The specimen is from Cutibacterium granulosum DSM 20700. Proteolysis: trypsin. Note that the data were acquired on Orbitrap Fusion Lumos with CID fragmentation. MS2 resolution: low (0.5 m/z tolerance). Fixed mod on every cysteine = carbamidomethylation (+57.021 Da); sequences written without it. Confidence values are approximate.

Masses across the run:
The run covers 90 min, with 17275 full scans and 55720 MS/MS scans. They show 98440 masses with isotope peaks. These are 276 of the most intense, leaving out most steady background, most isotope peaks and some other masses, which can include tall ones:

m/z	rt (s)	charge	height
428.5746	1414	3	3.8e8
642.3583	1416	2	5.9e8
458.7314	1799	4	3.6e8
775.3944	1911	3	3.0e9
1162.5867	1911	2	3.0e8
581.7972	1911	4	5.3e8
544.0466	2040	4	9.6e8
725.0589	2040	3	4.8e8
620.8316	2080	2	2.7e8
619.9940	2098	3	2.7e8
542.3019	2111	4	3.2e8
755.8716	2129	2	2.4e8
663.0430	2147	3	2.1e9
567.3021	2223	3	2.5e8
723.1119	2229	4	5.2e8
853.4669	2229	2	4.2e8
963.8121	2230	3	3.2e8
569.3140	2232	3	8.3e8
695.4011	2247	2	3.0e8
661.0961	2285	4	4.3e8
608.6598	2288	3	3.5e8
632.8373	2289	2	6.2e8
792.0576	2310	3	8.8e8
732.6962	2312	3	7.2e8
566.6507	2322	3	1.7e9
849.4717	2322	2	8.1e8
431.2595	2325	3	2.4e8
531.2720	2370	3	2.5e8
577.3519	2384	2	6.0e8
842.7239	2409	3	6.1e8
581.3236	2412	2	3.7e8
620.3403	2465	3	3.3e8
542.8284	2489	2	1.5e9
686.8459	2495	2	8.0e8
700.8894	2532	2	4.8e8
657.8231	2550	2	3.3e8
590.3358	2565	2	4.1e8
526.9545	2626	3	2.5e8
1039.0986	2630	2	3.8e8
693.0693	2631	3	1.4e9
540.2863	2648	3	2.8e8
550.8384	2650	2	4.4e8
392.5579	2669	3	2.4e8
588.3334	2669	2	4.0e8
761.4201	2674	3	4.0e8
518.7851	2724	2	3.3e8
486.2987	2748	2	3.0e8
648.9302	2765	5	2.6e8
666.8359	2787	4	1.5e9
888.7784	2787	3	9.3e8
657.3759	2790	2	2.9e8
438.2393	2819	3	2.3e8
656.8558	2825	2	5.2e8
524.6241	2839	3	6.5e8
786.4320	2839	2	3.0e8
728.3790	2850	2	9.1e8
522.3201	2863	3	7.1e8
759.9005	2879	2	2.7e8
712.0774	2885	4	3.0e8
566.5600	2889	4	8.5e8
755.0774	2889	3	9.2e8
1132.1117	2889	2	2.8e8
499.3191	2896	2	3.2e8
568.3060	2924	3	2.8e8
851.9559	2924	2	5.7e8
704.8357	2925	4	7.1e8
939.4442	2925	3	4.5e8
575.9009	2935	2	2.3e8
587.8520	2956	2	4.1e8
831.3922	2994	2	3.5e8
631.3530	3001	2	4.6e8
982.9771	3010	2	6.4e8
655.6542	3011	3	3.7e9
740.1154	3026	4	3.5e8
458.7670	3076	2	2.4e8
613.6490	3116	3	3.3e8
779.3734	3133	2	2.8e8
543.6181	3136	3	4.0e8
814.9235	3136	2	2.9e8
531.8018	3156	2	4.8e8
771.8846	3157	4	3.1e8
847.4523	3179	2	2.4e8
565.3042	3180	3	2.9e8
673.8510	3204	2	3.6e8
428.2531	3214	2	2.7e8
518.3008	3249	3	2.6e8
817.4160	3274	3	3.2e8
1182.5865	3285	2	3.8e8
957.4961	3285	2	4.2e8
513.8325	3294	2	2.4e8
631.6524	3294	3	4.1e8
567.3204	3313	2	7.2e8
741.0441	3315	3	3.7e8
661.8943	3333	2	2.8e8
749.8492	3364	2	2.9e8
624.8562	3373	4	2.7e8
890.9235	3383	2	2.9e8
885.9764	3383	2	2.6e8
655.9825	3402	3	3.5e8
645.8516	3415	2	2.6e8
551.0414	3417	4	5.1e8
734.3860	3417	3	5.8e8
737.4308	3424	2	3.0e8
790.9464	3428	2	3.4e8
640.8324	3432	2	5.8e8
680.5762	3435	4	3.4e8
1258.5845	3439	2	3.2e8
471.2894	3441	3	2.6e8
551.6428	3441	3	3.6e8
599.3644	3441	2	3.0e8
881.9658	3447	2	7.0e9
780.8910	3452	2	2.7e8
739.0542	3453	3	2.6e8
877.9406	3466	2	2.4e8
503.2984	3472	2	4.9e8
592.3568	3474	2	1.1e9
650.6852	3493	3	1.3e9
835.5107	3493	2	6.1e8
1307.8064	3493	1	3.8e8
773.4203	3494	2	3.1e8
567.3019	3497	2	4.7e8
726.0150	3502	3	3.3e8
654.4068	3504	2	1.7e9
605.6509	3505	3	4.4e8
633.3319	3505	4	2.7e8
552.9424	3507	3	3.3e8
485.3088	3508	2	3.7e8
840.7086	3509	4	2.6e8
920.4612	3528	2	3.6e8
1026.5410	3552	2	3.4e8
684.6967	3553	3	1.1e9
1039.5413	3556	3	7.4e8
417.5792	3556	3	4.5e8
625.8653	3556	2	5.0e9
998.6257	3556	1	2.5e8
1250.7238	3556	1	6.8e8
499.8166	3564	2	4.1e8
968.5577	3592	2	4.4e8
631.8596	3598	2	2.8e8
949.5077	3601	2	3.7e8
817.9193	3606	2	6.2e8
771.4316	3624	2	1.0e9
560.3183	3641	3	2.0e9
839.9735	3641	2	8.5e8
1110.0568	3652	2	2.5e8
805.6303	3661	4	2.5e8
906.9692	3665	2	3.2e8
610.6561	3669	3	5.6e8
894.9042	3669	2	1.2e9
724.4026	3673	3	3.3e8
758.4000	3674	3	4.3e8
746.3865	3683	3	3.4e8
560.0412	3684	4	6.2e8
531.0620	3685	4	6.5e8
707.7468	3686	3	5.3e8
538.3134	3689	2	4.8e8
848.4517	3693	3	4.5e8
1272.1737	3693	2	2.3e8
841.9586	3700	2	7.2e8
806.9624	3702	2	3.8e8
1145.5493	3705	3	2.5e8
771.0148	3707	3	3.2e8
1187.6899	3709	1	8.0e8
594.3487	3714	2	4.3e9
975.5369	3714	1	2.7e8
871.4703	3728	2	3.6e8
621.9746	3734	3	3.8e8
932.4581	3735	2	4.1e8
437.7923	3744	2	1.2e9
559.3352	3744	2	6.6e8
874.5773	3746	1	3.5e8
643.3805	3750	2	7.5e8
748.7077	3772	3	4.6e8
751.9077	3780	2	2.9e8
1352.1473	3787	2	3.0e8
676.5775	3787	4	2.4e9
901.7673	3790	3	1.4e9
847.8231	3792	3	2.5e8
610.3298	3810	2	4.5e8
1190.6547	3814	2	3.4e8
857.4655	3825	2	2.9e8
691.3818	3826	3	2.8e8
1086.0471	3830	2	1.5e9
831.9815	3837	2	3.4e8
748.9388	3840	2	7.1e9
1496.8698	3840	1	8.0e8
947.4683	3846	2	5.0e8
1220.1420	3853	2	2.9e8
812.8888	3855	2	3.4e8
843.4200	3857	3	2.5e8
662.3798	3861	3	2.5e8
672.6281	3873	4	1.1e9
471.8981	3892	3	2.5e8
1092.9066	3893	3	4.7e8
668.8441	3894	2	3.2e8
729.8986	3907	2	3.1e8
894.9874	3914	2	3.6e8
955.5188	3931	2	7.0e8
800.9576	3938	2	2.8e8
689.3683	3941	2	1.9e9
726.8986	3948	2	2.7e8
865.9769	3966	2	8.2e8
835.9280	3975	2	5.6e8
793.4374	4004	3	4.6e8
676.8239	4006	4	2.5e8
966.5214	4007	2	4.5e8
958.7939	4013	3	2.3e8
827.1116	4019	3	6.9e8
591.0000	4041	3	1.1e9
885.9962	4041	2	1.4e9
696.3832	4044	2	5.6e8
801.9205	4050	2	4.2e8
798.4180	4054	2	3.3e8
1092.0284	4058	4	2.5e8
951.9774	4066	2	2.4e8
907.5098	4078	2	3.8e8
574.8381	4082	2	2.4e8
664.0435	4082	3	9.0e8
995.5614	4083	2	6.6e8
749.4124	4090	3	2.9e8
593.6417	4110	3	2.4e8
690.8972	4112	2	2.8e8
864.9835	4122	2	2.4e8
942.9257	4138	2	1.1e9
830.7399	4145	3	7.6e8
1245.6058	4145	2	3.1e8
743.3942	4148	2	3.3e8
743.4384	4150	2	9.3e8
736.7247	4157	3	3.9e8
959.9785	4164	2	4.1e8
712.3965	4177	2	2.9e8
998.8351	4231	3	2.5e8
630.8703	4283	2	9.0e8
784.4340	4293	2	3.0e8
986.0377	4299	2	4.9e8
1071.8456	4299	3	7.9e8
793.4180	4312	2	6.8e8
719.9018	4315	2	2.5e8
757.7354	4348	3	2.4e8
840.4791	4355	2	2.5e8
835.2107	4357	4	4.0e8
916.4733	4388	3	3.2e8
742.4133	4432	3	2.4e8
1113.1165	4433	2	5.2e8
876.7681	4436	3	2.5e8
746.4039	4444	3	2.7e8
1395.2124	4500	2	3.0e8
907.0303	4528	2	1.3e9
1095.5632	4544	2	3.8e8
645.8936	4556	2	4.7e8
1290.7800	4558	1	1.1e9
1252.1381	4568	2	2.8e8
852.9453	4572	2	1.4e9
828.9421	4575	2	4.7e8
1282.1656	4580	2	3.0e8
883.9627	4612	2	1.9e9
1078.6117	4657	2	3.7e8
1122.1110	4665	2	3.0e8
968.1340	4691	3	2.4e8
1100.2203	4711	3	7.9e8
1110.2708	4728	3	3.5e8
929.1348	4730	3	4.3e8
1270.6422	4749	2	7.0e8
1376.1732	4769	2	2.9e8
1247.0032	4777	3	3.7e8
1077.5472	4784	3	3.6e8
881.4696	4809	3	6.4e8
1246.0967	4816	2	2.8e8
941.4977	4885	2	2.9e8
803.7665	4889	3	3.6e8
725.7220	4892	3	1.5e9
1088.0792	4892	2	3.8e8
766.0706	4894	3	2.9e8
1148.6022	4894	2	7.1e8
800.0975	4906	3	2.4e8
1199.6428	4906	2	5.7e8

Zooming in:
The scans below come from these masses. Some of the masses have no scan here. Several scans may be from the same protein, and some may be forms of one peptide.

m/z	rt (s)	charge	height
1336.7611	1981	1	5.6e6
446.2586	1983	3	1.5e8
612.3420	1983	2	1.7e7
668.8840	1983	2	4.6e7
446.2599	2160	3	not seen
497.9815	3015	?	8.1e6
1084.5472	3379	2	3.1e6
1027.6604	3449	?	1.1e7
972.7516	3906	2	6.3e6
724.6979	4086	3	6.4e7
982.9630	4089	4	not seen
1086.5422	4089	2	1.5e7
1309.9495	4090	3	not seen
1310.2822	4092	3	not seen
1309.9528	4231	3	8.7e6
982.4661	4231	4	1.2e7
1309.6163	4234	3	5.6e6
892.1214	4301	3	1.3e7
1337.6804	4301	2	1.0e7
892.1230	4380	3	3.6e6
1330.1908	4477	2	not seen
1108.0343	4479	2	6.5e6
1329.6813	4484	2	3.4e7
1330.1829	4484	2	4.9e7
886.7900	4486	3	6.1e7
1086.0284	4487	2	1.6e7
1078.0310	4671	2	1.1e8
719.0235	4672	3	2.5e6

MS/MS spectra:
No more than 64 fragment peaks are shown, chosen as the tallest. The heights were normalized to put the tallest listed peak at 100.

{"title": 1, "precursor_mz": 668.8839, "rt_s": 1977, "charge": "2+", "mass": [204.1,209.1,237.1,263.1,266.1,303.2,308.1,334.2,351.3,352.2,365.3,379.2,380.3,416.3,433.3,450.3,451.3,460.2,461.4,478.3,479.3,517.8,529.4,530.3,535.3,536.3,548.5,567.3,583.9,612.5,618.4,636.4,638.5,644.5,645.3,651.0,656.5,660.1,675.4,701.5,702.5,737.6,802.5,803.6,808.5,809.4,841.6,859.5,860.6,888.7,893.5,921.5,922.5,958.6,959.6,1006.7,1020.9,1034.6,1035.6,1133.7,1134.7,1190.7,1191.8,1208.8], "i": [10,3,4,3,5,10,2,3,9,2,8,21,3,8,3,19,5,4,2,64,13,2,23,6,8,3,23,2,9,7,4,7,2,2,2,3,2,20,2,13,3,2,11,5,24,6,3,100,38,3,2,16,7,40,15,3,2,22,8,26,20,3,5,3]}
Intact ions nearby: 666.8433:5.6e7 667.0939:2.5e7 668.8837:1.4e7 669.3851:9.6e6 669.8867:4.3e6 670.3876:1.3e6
Assignments: y2 204.1, y3 303.2, y4 416.3, y5 529.4, y6 644.5, y7 701.5, y8 802.5, y9 859.5, y10 958.6, y11(2+) 548.5, y12(2+) 583.9, y13(2+) 612.5, b4 379.2, b5 478.3, b6 535.3, b7 636.4, b9 808.5, b10 921.5, b11 1034.6, b12 1133.7, b13 1190.7, y9-H2O 841.6, b5-H2O 460.2, b7-H2O 618.4, b8-H2O 675.4, a5 450.3, a10 893.5, a11 1006.7, a4 or y7(2+) 351.3, precursor-H2O(2+) 660.1, b4 iso1 380.3, b5 iso1 479.3, y5 iso1 530.3, b6 iso1 536.3, y7 iso1 702.5, y8 iso1 803.6, b9 iso1 809.4, y9 iso1 860.6, b10 iso1 922.5, y10 iso1 959.6, b11 iso1 1035.6, b12 iso1 1134.7
Peptide: IGAHVGTGDILVGK (secure, 99%)

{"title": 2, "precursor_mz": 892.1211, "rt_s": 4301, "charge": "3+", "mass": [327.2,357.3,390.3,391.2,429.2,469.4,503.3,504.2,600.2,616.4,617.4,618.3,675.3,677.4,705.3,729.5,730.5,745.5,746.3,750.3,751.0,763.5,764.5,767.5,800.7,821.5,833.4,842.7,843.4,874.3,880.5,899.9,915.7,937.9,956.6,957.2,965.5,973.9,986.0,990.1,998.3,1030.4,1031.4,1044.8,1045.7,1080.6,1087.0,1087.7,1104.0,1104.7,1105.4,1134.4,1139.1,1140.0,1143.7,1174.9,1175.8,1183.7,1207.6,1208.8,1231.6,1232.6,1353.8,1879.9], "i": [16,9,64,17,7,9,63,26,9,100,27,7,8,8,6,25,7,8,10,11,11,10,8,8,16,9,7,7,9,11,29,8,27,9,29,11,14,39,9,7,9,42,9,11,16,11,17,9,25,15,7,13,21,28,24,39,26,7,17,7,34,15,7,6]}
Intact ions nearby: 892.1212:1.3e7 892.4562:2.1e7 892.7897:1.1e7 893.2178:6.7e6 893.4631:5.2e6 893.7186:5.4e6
Assignments: y3 390.3, y4 503.3, y6 729.5, y7 800.7, y8 915.7, y9 1044.8, y10 1207.6, y16(2+) 956.6, y18(2+) 1104.0, y19(2+) 1139.1, y20(2+) 1174.9, y21(2+) 1231.6, y21(3+) 821.5, b3 327.2, b5 469.4, b7 763.5, b10 1183.7, b12 1353.8, b12(2+) 677.4, b15(2+) 880.5, b16(2+) 937.9, b17(2+) 973.9, b19(2+) 1087.0, b7-H2O 745.5, b8-NH3 843.4, y5 or b6 616.4, y13(2+) or b7-NH3 746.3, y17(2+) or b18(2+) 1030.4, y3 iso1 391.2, y4 iso1 504.2, y6 iso1 730.5, y10 iso1 1208.8
Peptide: NVLAAFM[Oxidation]PWHGLNYEDAIIISQR (secure, 99%)

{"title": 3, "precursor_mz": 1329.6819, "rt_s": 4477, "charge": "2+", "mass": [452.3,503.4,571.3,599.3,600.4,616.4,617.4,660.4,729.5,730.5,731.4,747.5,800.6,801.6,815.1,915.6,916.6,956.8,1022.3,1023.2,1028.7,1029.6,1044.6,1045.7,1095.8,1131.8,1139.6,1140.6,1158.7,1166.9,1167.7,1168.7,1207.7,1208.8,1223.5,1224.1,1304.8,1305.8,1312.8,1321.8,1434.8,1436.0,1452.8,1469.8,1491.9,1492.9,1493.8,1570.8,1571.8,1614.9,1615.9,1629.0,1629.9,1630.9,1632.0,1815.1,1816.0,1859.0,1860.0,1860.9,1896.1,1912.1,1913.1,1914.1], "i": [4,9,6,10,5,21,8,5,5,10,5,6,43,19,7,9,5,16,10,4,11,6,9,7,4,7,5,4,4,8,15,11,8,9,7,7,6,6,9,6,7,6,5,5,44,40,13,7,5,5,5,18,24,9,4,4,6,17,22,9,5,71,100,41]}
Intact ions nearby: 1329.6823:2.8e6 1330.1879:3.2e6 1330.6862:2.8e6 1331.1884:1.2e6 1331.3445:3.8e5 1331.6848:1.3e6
Relative to scan 2, this peptide measures about 15.99 Da lighter. The peaks in common include scan 2's y4, y7, y8, y9 and y10. Shifted by that mass, divided by the ion's charge: that scan's b7 to 747.5, b10 to 1167.7, y18(2+) to 1095.8, y20(2+) to 1166.9, y21(2+) to 1223.5.
Assignments: y4 503.4, y7 800.6, y8 915.6, y9 1044.6, y10 1207.7, y11 1321.8, y13 1491.9, y14 1629.0, y14(2+) 815.1, y15 1815.1, y16 1912.1, y18(2+) 1095.8, y20(2+) 1166.9, y21(2+) 1223.5, b7 747.5, b10 1167.7, b14 1614.9, b16 1859.0, y11-NH3 1304.8, b5-NH3 452.3, b6-NH3 599.3, b7-NH3 730.5, a10 1139.6, b6 or y5 616.4, y16(2+) or b17-H2O(2+) 956.8, y17(2+) or b18(2+) 1022.3, b6-NH3 iso1 600.4, b7-NH3 iso1 731.4, y7 iso1 801.6, y8 iso1 916.6, y9 iso1 1045.7, b10 iso1 1168.7, y11-NH3 iso1 1305.8, y13 iso1 1492.9, b14 iso1 1615.9, b16 iso1 1860.0
Peptide: NVLAAFMPWHGLNYEDAIIISQR (secure, 99%)

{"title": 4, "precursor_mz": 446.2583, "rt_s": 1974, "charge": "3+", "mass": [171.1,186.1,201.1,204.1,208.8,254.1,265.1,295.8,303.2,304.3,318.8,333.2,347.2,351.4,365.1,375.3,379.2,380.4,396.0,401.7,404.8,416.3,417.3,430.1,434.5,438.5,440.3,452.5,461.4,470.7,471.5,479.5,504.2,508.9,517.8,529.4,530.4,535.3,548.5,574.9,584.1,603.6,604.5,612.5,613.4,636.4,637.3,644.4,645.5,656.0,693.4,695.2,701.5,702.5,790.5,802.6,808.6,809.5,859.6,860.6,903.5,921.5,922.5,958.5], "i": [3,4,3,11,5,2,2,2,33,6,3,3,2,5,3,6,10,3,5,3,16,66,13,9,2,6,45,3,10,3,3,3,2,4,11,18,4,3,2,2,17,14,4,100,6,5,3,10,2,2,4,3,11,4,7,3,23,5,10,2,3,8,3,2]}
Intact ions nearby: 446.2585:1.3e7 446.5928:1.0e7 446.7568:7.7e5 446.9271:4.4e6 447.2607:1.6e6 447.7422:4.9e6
Same neutral mass as scan 1, in a different charge state and at about the same time. Recurring here: that scan's y6, y7, y8, y9, y10, y11(2+), y12(2+) and y13(2+).
Assignments: y2 204.1, y3 303.2, y4 416.3, y5 529.4, y6 644.4, y7 701.5, y8 802.6, y8(2+) 401.7, y9 859.6, y9(2+) 430.1, y10 958.5, y11(2+) 548.5, y12(2+) 584.1, y13(2+) 612.5, b2 171.1, b4 379.2, b6 535.3, b7 636.4, b7(2+) 318.8, b8 693.4, b9 808.6, b9(2+) 404.8, b10 921.5, b10(2+) 461.4, b11(2+) 517.8, y2-H2O 186.1, b10-H2O 903.5, precursor-H2O(3+) 440.3, y4 iso1 417.3, y5 iso1 530.4, b7 iso1 637.3, y6 iso1 645.5, y7 iso1 702.5, b9 iso1 809.5, y9 iso1 860.6, b10 iso1 922.5
Peptide: IGAHVGTGDILVGK (secure, 99%)

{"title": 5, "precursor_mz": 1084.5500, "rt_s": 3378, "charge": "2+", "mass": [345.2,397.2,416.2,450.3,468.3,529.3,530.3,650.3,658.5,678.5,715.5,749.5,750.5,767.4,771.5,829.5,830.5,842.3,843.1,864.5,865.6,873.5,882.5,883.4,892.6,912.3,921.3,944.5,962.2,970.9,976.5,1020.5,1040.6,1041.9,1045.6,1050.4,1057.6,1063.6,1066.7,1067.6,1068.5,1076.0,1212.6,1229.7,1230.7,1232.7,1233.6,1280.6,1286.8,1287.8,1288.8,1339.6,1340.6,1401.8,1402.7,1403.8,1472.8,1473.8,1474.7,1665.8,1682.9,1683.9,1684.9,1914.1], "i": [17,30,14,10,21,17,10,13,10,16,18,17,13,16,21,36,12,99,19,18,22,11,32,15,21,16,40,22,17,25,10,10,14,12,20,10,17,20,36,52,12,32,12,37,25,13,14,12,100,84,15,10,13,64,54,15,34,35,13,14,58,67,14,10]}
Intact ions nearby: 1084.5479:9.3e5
Assignments: y3 345.2, y4 416.2, y5 529.3, y6 658.5, y7 715.5, y8 829.5, y9 944.5, y10 1045.6, y12 1229.7, y13 1286.8, y14 1401.8, y15 1472.8, y17 1682.9, y17(2+) 842.3, y18(2+) 892.6, y19(2+) 921.3, b8 767.4, b9 882.5, b14 1339.6, y12-NH3 1212.6, y17-NH3 1665.8, b5-H2O 468.3, b7-H2O 678.5, b8-H2O 749.5, b9-H2O 864.5, precursor-H2O(2+) 1076.0, y8 iso1 830.5, b9 iso1 883.4, y12 iso1 1230.7, y13 iso1 1287.8, y14 iso1 1402.7, y15 iso1 1473.8, y17 iso1 1683.9
Peptide: VEVGTPLADGPSTDNGELALGR (secure, 99%)

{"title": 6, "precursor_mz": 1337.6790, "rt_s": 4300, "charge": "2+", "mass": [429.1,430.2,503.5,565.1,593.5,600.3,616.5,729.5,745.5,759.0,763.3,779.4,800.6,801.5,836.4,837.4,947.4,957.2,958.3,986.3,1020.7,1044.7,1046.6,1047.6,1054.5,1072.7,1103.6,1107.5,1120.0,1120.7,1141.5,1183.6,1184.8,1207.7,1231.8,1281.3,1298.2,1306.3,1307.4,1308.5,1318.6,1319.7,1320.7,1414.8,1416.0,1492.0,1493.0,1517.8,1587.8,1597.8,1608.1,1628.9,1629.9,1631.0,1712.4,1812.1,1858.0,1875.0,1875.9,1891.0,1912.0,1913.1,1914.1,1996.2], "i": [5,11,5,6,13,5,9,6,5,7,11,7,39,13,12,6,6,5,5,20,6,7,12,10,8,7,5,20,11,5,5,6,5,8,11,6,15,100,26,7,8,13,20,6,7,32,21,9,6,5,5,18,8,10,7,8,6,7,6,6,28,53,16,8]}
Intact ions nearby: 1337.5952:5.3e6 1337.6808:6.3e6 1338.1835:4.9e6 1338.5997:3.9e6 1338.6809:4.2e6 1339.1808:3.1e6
Same neutral mass as scan 2, at another charge and at about the same time. Recurring here: that scan's b7, b10, y4, y6, y7, y9, y10 and y18(2+).
Assignments: y4 503.5, y6 729.5, y7 800.6, y9 1044.7, y10 1207.7, y13 1492.0, y14 1628.9, y16 1912.0, y18(2+) 1103.6, b7 763.3, b9 1046.6, b10 1183.6, b14 1631.0, b16 1875.0, b7-H2O 745.5, b16-NH3 1858.0, y5 or b6 616.5, y7 iso1 801.5, b9 iso1 1047.6, b10 iso1 1184.8, y13 iso1 1493.0, y14 iso1 1629.9, b16 iso1 1875.9
Peptide: NVLAAFM[Oxidation]PWHGLNYEDAIIISQR (probable, 90%)

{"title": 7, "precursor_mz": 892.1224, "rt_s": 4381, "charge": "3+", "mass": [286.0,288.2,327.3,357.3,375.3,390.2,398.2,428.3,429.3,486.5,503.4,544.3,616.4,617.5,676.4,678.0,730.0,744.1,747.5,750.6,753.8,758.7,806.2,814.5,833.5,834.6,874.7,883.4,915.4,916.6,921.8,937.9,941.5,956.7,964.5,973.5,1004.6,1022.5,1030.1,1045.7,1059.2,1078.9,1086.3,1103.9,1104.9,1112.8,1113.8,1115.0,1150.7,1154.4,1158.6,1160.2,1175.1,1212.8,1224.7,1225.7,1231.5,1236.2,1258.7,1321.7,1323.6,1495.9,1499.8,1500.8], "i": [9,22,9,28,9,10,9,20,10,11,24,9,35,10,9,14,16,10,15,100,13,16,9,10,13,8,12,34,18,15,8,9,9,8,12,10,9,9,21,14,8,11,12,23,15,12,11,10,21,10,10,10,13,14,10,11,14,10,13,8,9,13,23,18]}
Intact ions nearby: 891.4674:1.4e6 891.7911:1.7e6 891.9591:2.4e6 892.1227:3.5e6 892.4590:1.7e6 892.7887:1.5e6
The same precursor as scan 2. The peaks in common include that scan's b17(2+), y3, y4, y8, y16(2+), y18(2+), y20(2+) and y21(2+).
Assignments: y3 390.2, y4 503.4, y8 915.4, y11 1321.7, y16(2+) 956.7, y18(2+) 1103.9, y20(2+) 1175.1, y21(2+) 1231.5, b3 327.3, b4 398.2, b16(2+) 937.9, b17(2+) 973.5, b17-H2O(2+) 964.5, y5 or b6 616.4, y17(2+) or b18(2+) 1030.1
Peptide: NVLAAFM[Oxidation]PWHGLNYEDAIIISQR (probable, 90%); or NVLAAFMPW[Oxidation]HGLNYEDAIIISQR (outside chance, 5%)
Positional isomers that this scan does not fully resolve.

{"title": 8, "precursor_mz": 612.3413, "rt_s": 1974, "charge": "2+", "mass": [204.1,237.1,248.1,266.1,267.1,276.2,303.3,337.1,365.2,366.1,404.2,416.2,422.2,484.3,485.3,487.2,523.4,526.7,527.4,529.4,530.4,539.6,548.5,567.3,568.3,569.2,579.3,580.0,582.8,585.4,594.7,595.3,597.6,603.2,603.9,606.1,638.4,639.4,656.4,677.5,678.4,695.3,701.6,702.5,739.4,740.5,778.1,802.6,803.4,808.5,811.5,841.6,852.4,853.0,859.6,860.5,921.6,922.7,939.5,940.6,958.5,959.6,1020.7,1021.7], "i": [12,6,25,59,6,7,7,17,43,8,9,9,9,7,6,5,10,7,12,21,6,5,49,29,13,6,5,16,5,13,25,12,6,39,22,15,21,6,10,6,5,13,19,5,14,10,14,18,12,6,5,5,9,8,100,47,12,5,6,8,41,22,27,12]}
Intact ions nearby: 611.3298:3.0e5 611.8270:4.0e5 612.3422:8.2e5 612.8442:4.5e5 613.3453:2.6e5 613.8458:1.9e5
Compared with scan 4, the neutral mass is about 113.09 Da lighter. The two peak together, so the shorter may have broken off the longer in the ion source. Shared peaks include that scan's y3, y4, y5, y7, y8, y9, y10 and y11(2+). Moved by the same mass: scan 4's b4 to 266.1 (b3 here), b6 to 422.2 (b5 here), b7 to 523.4 (b6 here), b9 to 695.3 (b8 here), b10 to 808.5 (b9 here).
Assignments: y2 204.1, y3 303.3, y4 416.2, y5 529.4, y7 701.6, y8 802.6, y9 859.6, y10 958.5, y11(2+) 548.5, b3 266.1, b4 365.2, b5 422.2, b6 523.4, b8 695.3, b9 808.5, b10 921.6, b11 1020.7, y9-H2O 841.6, y10-H2O 940.6, b3-H2O 248.1, b5-H2O 404.2, b8-H2O 677.5, a4 337.1, precursor-H2O(2+) 603.2, b4 iso1 366.1, y5 iso1 530.4, y7 iso1 702.5, y9 iso1 860.5, b10 iso1 922.7, y10 iso1 959.6, b11 iso1 1021.7
Peptide: GAHVGTGDILVGK (secure, 99%)

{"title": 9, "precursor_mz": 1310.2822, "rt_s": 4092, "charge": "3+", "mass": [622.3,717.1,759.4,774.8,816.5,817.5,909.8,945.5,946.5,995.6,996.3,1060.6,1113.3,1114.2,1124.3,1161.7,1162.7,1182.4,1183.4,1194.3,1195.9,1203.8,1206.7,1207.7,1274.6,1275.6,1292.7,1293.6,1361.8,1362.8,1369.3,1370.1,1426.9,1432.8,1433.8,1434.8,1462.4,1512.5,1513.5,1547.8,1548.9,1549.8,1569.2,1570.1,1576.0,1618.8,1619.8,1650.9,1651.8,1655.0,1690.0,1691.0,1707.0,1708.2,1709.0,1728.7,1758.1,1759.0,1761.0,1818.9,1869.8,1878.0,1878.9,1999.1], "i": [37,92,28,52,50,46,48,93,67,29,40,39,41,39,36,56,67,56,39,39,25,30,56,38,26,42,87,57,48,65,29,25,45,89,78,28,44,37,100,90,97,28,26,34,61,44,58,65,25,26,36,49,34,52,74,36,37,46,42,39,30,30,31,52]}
Assignments: y5 622.3, y6 759.4, y7 816.5, y8 945.5, y9 1060.6, y10 1161.7, y11 1274.6, y12 1361.8, y13 1432.8, y14 1547.8, y15 1618.8, y17 1818.9, y24(2+) 1369.3, y25(2+) 1426.9, y26(2+) 1462.4, y28(2+) 1569.2, y29(2+) 1650.9, y30(2+) 1708.2, y31(2+) 1758.1, b34(2+) 1878.0, y8 iso1 946.5, y13 iso1 1433.8
Peptide: VTDVVDYLTADEEDRYIIAQ[Deamidated]AN[Deamidated]ASLTDEGHFANDR (probable, 85%); or another sequence or form (outside chance, 15%)

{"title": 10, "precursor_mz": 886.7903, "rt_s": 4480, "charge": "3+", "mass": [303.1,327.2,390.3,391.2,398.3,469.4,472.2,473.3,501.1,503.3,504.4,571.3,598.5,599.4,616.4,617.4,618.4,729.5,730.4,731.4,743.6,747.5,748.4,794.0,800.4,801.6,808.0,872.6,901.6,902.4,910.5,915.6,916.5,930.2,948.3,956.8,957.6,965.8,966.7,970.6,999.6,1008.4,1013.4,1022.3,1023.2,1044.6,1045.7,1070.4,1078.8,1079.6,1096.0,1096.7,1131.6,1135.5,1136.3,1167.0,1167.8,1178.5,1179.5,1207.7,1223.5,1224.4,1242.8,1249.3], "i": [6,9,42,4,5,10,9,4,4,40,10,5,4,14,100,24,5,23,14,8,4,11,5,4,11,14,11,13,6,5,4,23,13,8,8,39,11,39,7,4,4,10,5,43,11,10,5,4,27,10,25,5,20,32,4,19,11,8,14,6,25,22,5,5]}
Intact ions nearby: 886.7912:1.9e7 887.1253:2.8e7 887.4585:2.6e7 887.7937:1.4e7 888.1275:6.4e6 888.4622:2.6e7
Same neutral mass as scan 3, at another charge and at about the same time. The peaks in common include that scan's y4, y7, y8, y9, y10, y18(2+), y20(2+) and y21(2+).
Assignments: y2 303.1, y3 390.3, y4 503.3, y6 729.5, y7 800.4, y8 915.6, y9 1044.6, y10 1207.7, y16(2+) 956.8, y18(2+) 1096.0, y20(2+) 1167.0, y21(2+) 1223.5, b3 327.2, b4 398.3, b5 469.4, b7 747.5, b14(2+) 808.0, b15(2+) 872.6, b16(2+) 930.2, b17(2+) 965.8, b19(2+) 1078.8, b20(2+) 1135.5, b22(2+) 1242.8, b6-NH3 or y5-NH3 599.4, y5 or b6 616.4, y17(2+) or b18(2+) 1022.3, y3 iso1 391.2, y4 iso1 504.4, b7 iso1 748.4, y8 iso1 916.5, y9 iso1 1045.7
Peptide: NVLAAFMPWHGLNYEDAIIISQR (secure, 99%)

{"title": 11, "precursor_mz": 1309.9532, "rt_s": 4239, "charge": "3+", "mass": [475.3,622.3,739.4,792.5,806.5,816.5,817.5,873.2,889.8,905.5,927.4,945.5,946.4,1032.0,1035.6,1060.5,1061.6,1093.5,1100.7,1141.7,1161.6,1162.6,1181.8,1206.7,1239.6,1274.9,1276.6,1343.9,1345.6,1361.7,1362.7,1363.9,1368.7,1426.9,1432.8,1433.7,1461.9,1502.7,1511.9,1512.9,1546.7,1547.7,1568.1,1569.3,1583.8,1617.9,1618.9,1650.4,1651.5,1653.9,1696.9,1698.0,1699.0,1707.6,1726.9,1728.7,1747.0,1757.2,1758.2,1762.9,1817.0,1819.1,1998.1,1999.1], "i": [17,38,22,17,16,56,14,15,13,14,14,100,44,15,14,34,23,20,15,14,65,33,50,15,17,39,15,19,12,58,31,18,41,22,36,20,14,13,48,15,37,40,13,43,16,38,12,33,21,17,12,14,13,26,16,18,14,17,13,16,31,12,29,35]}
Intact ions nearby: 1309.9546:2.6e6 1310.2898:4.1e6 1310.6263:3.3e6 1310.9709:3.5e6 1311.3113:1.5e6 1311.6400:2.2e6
Assignments: y4 475.3, y5 622.3, y7 816.5, y8 945.5, y9 1060.5, y10 1161.6, y11 1274.9, y12 1361.7, y13 1432.8, y14 1546.7, y15 1617.9, y16 1747.0, y24(2+) 1368.7, y26(2+) 1461.9, y29(2+) 1650.4, y29(3+) 1100.7, b7 792.5, b8 905.5, b17 1998.1, b30(2+) 1653.9, b32(2+) 1762.9, y8-H2O 927.4, y16-H2O 1728.7, y22(2+) or b22-H2O(2+) 1239.6, b14-H2O or b28-H2O(2+) 1547.7, y7 iso1 817.5, y8 iso1 946.4, y9 iso1 1061.6, y10 iso1 1162.6, y12 iso1 1362.7, y13 iso1 1433.7, y15 iso1 1618.9, b17 iso1 1999.1
Peptide: VTDVVDYLTADEEDRYIIAQ[Deamidated]ANASLTDEGHFANDR (outside chance, 35%); or VTDVVDYLTADEEDRYIIAQAN[Deamidated]ASLTDEGHFANDR (outside chance, 35%); or another sequence or form (outside chance, 30%)
Positional isomers that this scan does not fully resolve.

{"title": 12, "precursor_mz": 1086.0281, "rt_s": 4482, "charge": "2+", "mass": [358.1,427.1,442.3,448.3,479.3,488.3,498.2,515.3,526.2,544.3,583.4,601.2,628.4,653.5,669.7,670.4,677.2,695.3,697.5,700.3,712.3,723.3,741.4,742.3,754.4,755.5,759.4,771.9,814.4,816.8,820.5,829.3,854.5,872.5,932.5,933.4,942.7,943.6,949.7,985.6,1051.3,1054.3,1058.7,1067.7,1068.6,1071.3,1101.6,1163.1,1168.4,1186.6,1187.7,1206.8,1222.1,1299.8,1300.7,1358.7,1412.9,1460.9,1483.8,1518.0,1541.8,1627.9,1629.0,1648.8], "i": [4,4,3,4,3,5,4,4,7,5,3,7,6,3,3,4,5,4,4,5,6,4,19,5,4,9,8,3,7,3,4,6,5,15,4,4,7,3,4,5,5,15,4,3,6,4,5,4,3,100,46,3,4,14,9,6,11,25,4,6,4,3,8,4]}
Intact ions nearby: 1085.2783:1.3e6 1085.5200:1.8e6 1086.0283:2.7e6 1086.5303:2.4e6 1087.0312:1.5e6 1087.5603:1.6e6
Assignments: y4 448.3, y6 700.3, y7 829.3, y8 942.7, y10 1186.6, y11 1299.8, y12 1412.9, y13 1483.8, y15 1627.9, y15(2+) 814.4, b3 358.1, b5 544.3, b6 601.2, b8 759.4, b9 872.5, b10 985.6, b4-H2O 427.1, b5-H2O 526.2, b6-H2O 583.4, b7-H2O 670.4, b8-H2O 741.4, b9-H2O 854.5, y8 iso1 943.6, y10 iso1 1187.7, y11 iso1 1300.7
Peptide: [Gln->pyro-Glu]-QM[Oxidation]VSVGSALIPFLEHDDASR (secure, 99%)

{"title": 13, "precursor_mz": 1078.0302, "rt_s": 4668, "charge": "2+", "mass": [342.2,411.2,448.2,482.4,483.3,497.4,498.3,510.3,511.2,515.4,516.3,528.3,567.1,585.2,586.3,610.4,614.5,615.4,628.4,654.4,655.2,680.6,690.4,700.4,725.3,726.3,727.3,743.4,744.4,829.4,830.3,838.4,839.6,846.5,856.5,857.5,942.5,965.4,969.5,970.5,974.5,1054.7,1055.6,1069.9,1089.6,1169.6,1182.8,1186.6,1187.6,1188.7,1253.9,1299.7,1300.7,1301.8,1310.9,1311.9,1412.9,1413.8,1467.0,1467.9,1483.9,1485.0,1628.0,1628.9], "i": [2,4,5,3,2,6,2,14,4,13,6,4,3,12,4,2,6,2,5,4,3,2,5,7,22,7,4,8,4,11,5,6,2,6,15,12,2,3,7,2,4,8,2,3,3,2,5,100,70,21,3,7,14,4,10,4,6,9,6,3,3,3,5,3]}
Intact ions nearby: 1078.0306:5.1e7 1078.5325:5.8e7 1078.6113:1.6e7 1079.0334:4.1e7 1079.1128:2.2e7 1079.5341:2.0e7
Relative to scan 12, the neutral mass is about 16.00 Da lighter. Recurring here: scan 12's y4, y6, y7, y8, y10, y11, y12 and y13. Shifted by that mass: that scan's b3 to 342.2, b5 to 528.3, b6 to 585.2, b8 to 743.4, b9 to 856.5.
Assignments: y4 448.2, y6 700.4, y7 829.4, y8 942.5, y9 1089.6, y10 1186.6, y11 1299.7, y12 1412.9, y13 1483.9, b3 342.2, b5 528.3, b6 585.2, b8 743.4, b9 856.5, b10 969.5, y10-NH3 1169.6, b4-H2O 411.2, b5-H2O 510.3, b7-H2O 654.4, b8-H2O 725.3, b9-H2O 838.4, b6 iso1 586.3, b8 iso1 744.4, y7 iso1 830.3, b10 iso1 970.5, y10 iso1 1187.6, y13 iso1 1485.0
Peptide: [Gln->pyro-Glu]-QMVSVGSALIPFLEHDDASR (secure, 99%)

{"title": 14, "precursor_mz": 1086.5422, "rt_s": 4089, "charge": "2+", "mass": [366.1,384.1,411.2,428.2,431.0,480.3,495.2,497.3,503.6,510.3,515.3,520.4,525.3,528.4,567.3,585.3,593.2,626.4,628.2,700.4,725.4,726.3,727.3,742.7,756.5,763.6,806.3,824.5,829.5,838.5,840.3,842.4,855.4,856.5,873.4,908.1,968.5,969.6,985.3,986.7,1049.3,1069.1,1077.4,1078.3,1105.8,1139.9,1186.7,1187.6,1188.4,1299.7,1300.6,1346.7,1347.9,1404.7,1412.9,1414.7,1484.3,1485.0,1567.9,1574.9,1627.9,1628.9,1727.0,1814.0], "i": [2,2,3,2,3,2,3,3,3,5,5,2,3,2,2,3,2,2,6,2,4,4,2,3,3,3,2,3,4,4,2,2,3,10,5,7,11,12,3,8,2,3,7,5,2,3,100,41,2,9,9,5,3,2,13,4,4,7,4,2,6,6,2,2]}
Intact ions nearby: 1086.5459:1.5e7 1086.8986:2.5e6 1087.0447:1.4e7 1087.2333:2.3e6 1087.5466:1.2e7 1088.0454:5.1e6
Relative to scan 13, the neutral mass is about 17.02 Da heavier. Recurring here: scan 13's y6, y7, y10, y11 and y12. Moved by the same mass: scan 13's b9 to 873.4, b10 to 986.7.
Assignments: y6 700.4, y7 829.5, y10 1186.7, y11 1299.7, y12 1412.9, y15 1627.9, y16 1727.0, y17 1814.0, b9 873.4, b10 986.7, b5-NH3 528.4, b6-NH3 585.3, b9-NH3 856.5, b10-H2O 968.5, b10-NH3 969.6, y10 iso1 1187.6, y11 iso1 1300.6, y15 iso1 1628.9
Peptide: QMVSVGSALIPFLEHDDASR (probable, 90%)

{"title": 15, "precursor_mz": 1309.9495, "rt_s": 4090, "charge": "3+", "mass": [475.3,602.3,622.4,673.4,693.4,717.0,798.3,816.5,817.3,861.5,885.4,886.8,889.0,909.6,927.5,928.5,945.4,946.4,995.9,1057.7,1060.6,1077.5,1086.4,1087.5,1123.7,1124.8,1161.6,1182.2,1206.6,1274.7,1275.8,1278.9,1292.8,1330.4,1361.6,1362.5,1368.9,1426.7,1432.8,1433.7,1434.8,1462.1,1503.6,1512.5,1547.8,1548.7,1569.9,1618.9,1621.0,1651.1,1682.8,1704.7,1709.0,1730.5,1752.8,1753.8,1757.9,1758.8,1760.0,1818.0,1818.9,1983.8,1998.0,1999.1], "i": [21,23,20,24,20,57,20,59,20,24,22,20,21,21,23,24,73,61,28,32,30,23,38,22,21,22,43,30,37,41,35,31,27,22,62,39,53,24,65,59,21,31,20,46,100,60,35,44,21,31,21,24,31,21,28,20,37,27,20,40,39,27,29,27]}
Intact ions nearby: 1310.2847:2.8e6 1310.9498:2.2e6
Compared with scan 9, this peptide measures about 1.00 Da lighter. The peaks in common include that scan's y10, y11, y12, y13, y14, y15, y24(2+) and y26(2+).
Assignments: y4 475.3, y5 622.4, y7 816.5, y9 1060.6, y10 1161.6, y11 1274.7, y12 1361.6, y13 1432.8, y13(2+) 717.0, y14 1547.8, y15 1618.9, y17 1818.0, y17(2+) 909.6, y24(2+) 1368.9, y26(2+) 1462.1, y27(2+) 1512.5, b10 1077.5, b15(2+) 861.5, b17 1998.0, y8-H2O 927.5, y8-NH3 928.5, y8 or y25-H2O(3+) 945.4, y21(2+) or b21-H2O(2+) 1182.2, y11 iso1 1275.8, y12 iso1 1362.5, y13 iso1 1433.7, y14 iso1 1548.7, y17 iso1 1818.9, b17 iso1 1999.1
Peptide: VTDVVDYLTADEEDRYIIAQAN[Deamidated]ASLTDEGHFANDR (probable, 95%)

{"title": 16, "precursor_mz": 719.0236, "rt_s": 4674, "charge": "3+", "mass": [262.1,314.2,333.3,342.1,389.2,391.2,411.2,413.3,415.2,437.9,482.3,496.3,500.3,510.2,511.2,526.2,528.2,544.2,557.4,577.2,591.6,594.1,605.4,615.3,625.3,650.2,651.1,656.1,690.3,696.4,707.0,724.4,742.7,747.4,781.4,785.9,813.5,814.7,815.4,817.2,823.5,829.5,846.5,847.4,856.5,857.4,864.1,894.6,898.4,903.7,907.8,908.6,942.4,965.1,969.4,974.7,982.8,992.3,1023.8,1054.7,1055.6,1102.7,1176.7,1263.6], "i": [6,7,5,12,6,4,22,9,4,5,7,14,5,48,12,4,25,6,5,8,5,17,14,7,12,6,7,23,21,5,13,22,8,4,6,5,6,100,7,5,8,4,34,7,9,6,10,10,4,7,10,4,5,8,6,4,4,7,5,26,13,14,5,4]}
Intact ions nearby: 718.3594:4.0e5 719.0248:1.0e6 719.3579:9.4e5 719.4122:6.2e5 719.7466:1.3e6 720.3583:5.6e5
Same neutral mass as scan 13, in a different charge state and at about the same time. The peaks in common include scan 13's b3, b5, b9, b10, y7 and y8.
Assignments: y2 262.1, y3 333.3, y7 829.5, y7(2+) 415.2, y8 942.4, y10(2+) 594.1, y11(2+) 650.2, y12(2+) 707.0, y13(2+) 742.7, y14(2+) 785.9, y15(2+) 814.7, y16(2+) 864.1, y17(2+) 907.8, y17(3+) 605.4, b3 342.1, b5 528.2, b9 856.5, b10 969.4, b4-H2O 411.2, b5-H2O 510.2, a3 314.2, b5-H2O iso1 511.2, b9 iso1 857.4
Peptide: [Gln->pyro-Glu]-QMVSVGSALIPFLEHDDASR (secure, 99%)

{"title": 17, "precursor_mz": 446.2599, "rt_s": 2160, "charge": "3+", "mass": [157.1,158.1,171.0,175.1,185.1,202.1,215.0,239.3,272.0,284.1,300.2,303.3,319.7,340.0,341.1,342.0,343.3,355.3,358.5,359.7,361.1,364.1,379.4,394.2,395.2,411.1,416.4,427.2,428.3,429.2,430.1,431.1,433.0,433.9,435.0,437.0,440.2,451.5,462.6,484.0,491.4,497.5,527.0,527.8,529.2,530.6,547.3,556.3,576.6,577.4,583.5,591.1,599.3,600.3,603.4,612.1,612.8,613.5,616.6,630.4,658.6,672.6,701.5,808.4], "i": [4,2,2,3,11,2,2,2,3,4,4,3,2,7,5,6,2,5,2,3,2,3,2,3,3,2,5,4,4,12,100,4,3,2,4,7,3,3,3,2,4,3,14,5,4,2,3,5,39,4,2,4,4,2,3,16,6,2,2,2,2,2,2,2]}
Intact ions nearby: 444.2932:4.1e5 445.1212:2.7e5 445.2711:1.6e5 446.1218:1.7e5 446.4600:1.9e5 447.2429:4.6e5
Assignments: y1 175.1, y2 303.3, y9(2+) 527.0, y10(2+) 576.6, y11(2+) 612.1, b2 185.1, b3 284.1, b4 355.3
Peptide: LAVALETYATKR with an M+1 precursor (probable, 90%); or IGAHVGTGDILVGK (outside chance, 5%)
Different peptides fit this precursor.

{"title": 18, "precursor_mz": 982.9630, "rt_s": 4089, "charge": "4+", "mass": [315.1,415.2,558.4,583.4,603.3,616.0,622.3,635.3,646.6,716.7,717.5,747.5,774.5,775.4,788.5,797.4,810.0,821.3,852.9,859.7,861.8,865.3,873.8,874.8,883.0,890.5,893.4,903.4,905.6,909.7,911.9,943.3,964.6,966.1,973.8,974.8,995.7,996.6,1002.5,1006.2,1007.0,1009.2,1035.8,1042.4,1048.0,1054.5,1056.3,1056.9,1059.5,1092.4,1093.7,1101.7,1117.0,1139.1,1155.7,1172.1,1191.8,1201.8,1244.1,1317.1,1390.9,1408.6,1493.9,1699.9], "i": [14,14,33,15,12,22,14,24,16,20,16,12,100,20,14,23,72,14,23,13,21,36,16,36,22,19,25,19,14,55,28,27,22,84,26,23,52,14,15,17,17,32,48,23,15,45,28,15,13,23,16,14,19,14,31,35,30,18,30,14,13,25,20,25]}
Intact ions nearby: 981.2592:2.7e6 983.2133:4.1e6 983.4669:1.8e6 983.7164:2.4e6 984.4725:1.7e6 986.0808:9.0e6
Assignments: y5 622.3, y15(2+) 810.0, y16(2+) 873.8, y17(2+) 909.7, y18(2+) 966.1, y21(3+) 788.5, y30(3+) 1139.1, y31(3+) 1172.1, b4 415.2, b8 905.6, b15(2+) 861.8, b16(2+) 943.3, b18(2+) 1056.3, b20(2+) 1155.7, y9-H2O 1042.4, b10-H2O 1059.5, y14(2+) or b7-H2O 774.5
Peptide: VTDVVDYLTADEEDRYIIAQAN[Deamidated]ASLTDEGHFANDR with an M+1 precursor (probable, 85%); or another sequence or form (outside chance, 15%)

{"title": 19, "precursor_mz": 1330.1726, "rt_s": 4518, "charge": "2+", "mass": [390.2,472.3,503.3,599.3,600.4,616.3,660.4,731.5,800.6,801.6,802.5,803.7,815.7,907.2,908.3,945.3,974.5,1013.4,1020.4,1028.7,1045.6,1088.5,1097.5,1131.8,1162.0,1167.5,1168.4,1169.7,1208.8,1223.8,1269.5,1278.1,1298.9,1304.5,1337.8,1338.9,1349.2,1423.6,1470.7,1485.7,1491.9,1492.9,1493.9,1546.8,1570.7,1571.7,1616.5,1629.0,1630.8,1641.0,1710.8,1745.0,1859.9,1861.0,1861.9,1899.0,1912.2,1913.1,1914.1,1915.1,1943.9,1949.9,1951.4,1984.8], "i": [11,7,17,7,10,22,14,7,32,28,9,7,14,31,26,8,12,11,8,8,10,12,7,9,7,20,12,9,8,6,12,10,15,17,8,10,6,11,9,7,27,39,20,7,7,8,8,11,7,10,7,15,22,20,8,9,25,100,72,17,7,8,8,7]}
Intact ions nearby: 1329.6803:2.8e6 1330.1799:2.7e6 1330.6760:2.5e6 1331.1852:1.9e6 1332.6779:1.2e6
Assignments: nothing assigned
Peptide: none found

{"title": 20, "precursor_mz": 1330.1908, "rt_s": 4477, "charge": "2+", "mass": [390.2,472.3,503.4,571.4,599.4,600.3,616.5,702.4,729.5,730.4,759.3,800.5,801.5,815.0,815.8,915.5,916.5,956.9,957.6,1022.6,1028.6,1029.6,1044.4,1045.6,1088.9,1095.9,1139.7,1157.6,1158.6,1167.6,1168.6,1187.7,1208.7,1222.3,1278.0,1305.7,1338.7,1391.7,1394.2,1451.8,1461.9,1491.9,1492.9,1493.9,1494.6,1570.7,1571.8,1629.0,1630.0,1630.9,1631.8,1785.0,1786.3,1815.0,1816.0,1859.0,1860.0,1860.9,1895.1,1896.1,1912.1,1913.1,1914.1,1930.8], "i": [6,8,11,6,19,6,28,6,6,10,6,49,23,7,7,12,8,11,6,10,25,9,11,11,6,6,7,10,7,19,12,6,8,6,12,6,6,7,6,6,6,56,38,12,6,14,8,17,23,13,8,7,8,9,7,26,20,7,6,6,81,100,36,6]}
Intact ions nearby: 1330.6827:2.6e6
Assignments: y9 1045.6, y10 1208.7, y13 1492.9, y14 1630.0, y16 1913.1, b6 616.5, b13 1451.8, b16 1859.0, y9-NH3 1028.6, y11-NH3 1305.7, y16-H2O 1895.1, b7-H2O 729.5, b17-H2O 1912.1, a10 1139.7, b6-NH3 or y5-H2O 599.4, b7-NH3 or y6 730.4, b10 or y20(2+) 1167.6, y9-NH3 iso1 1029.6, y13 iso1 1493.9, y14 iso1 1630.9, b16 iso1 1860.0, y16 iso1 1914.1
Peptide: NVLAAFMPWHGLNYEDAIIISQ[Deamidated]R (uncertain, 40%); or N[Deamidated]VLAAFMPWHGLNYEDAIIISQR (outside chance, 30%); or NVLAAFMPWHGLNYEDAIIISQR with an M+1 precursor (outside chance, 10%); or another sequence or form (outside chance, 20%)
Either deamidation, or the instrument picked a heavier isotope.

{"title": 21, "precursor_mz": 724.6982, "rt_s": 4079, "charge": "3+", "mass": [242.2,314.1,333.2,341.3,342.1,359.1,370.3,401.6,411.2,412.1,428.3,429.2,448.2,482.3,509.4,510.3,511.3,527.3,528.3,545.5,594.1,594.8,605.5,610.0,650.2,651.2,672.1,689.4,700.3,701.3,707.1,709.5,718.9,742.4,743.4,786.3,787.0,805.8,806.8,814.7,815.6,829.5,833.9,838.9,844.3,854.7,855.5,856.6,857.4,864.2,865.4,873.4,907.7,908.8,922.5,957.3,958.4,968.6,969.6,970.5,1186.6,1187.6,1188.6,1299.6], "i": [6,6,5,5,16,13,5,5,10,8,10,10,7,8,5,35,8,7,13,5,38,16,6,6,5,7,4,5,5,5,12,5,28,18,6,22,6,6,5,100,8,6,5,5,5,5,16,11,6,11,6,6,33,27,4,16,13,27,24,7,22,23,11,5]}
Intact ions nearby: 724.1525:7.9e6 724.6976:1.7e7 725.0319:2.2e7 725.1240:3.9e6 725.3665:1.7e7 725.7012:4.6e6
Same neutral mass as scan 14, in a different charge state and at about the same time. Shared peaks include scan 14's b9, y6, y7, y10 and y11.
Assignments: y3 333.2, y4 448.2, y6 700.3, y7 829.5, y10 1186.6, y10(2+) 594.1, y11 1299.6, y12(2+) 707.1, y14(2+) 786.3, y15(2+) 814.7, y16(2+) 864.2, y17(2+) 907.7, y18(2+) 957.3, b3 359.1, b7 689.4, b9 873.4, b2-H2O 242.2, b3-H2O 341.3, b3-NH3 342.1, b5-H2O 527.3, b5-NH3 528.3, b10-H2O 968.6, y13(2+) or b8-H2O 742.4, precursor-H2O(3+) 718.9
Peptide: QMVSVGSALIPFLEHDDASR (secure, 99%)

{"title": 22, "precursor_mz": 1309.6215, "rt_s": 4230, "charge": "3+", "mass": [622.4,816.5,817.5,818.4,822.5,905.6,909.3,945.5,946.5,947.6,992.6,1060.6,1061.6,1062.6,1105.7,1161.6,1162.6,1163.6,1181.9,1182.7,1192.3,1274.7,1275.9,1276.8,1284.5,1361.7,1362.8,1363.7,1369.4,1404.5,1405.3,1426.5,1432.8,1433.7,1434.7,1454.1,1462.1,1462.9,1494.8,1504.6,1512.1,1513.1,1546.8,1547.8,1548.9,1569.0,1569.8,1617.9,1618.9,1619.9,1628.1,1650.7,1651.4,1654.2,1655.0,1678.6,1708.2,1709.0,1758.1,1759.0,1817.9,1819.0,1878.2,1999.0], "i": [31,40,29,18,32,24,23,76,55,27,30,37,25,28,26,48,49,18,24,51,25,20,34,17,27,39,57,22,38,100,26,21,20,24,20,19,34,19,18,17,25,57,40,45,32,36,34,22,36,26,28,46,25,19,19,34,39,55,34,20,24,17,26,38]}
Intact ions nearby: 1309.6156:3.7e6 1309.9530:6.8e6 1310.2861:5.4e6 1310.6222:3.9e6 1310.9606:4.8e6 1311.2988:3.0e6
Compared with scan 15, this peptide measures about 0.98 Da lighter. The peaks in common include that scan's y7, y9, y10, y11, y12, y13, y17(2+) and y27(2+).
Assignments: y5 622.4, y7 816.5, y8 945.5, y9 1060.6, y10 1161.6, y11 1274.7, y12 1361.7, y13 1432.8, y14 1546.8, y15 1617.9, y17(2+) 909.3, y21(2+) 1181.9, y27(2+) 1512.1, b8 905.6, y8 iso1 946.5, y9 iso1 1061.6
Peptide: VTDVVDYLTADEEDRYIIAQANASLTDEGHFANDR (probable, 90%)

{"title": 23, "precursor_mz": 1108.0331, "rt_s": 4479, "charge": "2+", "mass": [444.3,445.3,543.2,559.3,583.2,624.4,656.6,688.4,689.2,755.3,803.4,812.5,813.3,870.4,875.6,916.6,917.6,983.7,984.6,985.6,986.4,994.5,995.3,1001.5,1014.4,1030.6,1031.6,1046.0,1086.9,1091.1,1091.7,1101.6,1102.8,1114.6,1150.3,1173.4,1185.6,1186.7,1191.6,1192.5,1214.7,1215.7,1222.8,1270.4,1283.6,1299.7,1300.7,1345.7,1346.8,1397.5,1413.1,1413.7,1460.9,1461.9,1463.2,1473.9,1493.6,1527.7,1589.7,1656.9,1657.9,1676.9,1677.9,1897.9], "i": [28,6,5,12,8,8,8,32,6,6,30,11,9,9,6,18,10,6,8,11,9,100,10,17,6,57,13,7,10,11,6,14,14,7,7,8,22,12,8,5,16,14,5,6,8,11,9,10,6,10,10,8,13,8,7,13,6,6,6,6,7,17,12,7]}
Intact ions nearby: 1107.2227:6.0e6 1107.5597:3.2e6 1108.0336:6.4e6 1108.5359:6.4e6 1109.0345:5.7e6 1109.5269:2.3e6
Assignments: y4 444.3, y5 559.3, y6 688.4, y7 803.4, y8 916.6, y9 1030.6, y10 1101.6, y11 1214.7, y12 1345.7, y13 1460.9, y14 1589.7, y15 1676.9, b7 755.3, b8 870.4, b9 1001.5, b10 1114.6, b11 1185.6, b12 1299.7, b14 1527.7, b15 1656.9, b9-NH3 984.6, y4 iso1 445.3, y6 iso1 689.2, y8 iso1 917.6, y9 iso1 1031.6, b11 iso1 1186.7, y11 iso1 1215.7, b12 iso1 1300.7, y12 iso1 1346.8, y13 iso1 1461.9, b15 iso1 1657.9, y15 iso1 1677.9
Peptide: DIPNVSEDMLANLDEN[Deamidated]GIVR (probable, 95%)

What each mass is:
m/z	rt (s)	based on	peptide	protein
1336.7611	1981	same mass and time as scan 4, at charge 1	IGAHVGTGDILVGK	rpoB
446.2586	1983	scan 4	IGAHVGTGDILVGK	rpoB
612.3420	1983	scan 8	GAHVGTGDILVGK	rpoB
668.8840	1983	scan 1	IGAHVGTGDILVGK	rpoB
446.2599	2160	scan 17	LAVALETYATKR with an M+1 precursor	Methylmalonyl-CoA carboxyltransferase (U1EZ43)
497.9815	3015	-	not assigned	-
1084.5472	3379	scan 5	VEVGTPLADGPSTDNGELALGR	rpoB
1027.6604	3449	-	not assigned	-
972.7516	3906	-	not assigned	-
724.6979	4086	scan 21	QMVSVGSALIPFLEHDDASR	rpoB
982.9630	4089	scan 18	VTDVVDYLTADEEDRYIIAQAN[Deamidated]ASLTDEGHFANDR with an M+1 precursor	rpoB
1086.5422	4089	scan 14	QMVSVGSALIPFLEHDDASR	rpoB
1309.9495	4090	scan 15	VTDVVDYLTADEEDRYIIAQAN[Deamidated]ASLTDEGHFANDR	rpoB
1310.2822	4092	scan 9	VTDVVDYLTADEEDRYIIAQ[Deamidated]AN[Deamidated]ASLTDEGHFANDR	rpoB
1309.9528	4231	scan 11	VTDVVDYLTADEEDRYIIAQ[Deamidated]ANASLTDEGHFANDR (only a guess)	rpoB, if the peptide is right
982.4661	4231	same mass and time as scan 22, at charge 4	VTDVVDYLTADEEDRYIIAQANASLTDEGHFANDR	rpoB
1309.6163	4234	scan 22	VTDVVDYLTADEEDRYIIAQANASLTDEGHFANDR	rpoB
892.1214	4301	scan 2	NVLAAFM[Oxidation]PWHGLNYEDAIIISQR	rpoB
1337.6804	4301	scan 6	NVLAAFM[Oxidation]PWHGLNYEDAIIISQR	rpoB
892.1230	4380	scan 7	NVLAAFM[Oxidation]PWHGLNYEDAIIISQR (site uncertain)	rpoB
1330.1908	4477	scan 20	NVLAAFMPWHGLNYEDAIIISQ[Deamidated]R (uncertain)	rpoB
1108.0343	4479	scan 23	DIPNVSEDMLANLDEN[Deamidated]GIVR	rpoB
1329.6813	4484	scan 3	NVLAAFMPWHGLNYEDAIIISQR	rpoB
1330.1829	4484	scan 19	not assigned	-
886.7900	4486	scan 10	NVLAAFMPWHGLNYEDAIIISQR	rpoB
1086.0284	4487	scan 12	[Gln->pyro-Glu]-QM[Oxidation]VSVGSALIPFLEHDDASR	rpoB
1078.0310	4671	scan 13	[Gln->pyro-Glu]-QMVSVGSALIPFLEHDDASR	rpoB
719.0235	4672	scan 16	[Gln->pyro-Glu]-QMVSVGSALIPFLEHDDASR	rpoB

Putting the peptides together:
- Scans 1, 2, 3, 4, 5, 6, 7, 8, 9, 10, 12, 13, 14, 15, 16, 18, 20, 21, 22 and 23: 7 peptides of DNA-directed RNA polymerase subunit beta (rpoB, A0A9X5LVX0). These scans cover residues 510-544, 571-590, 682-726 and 758-791 of its 1160 residues. Scan 11 may belong here too.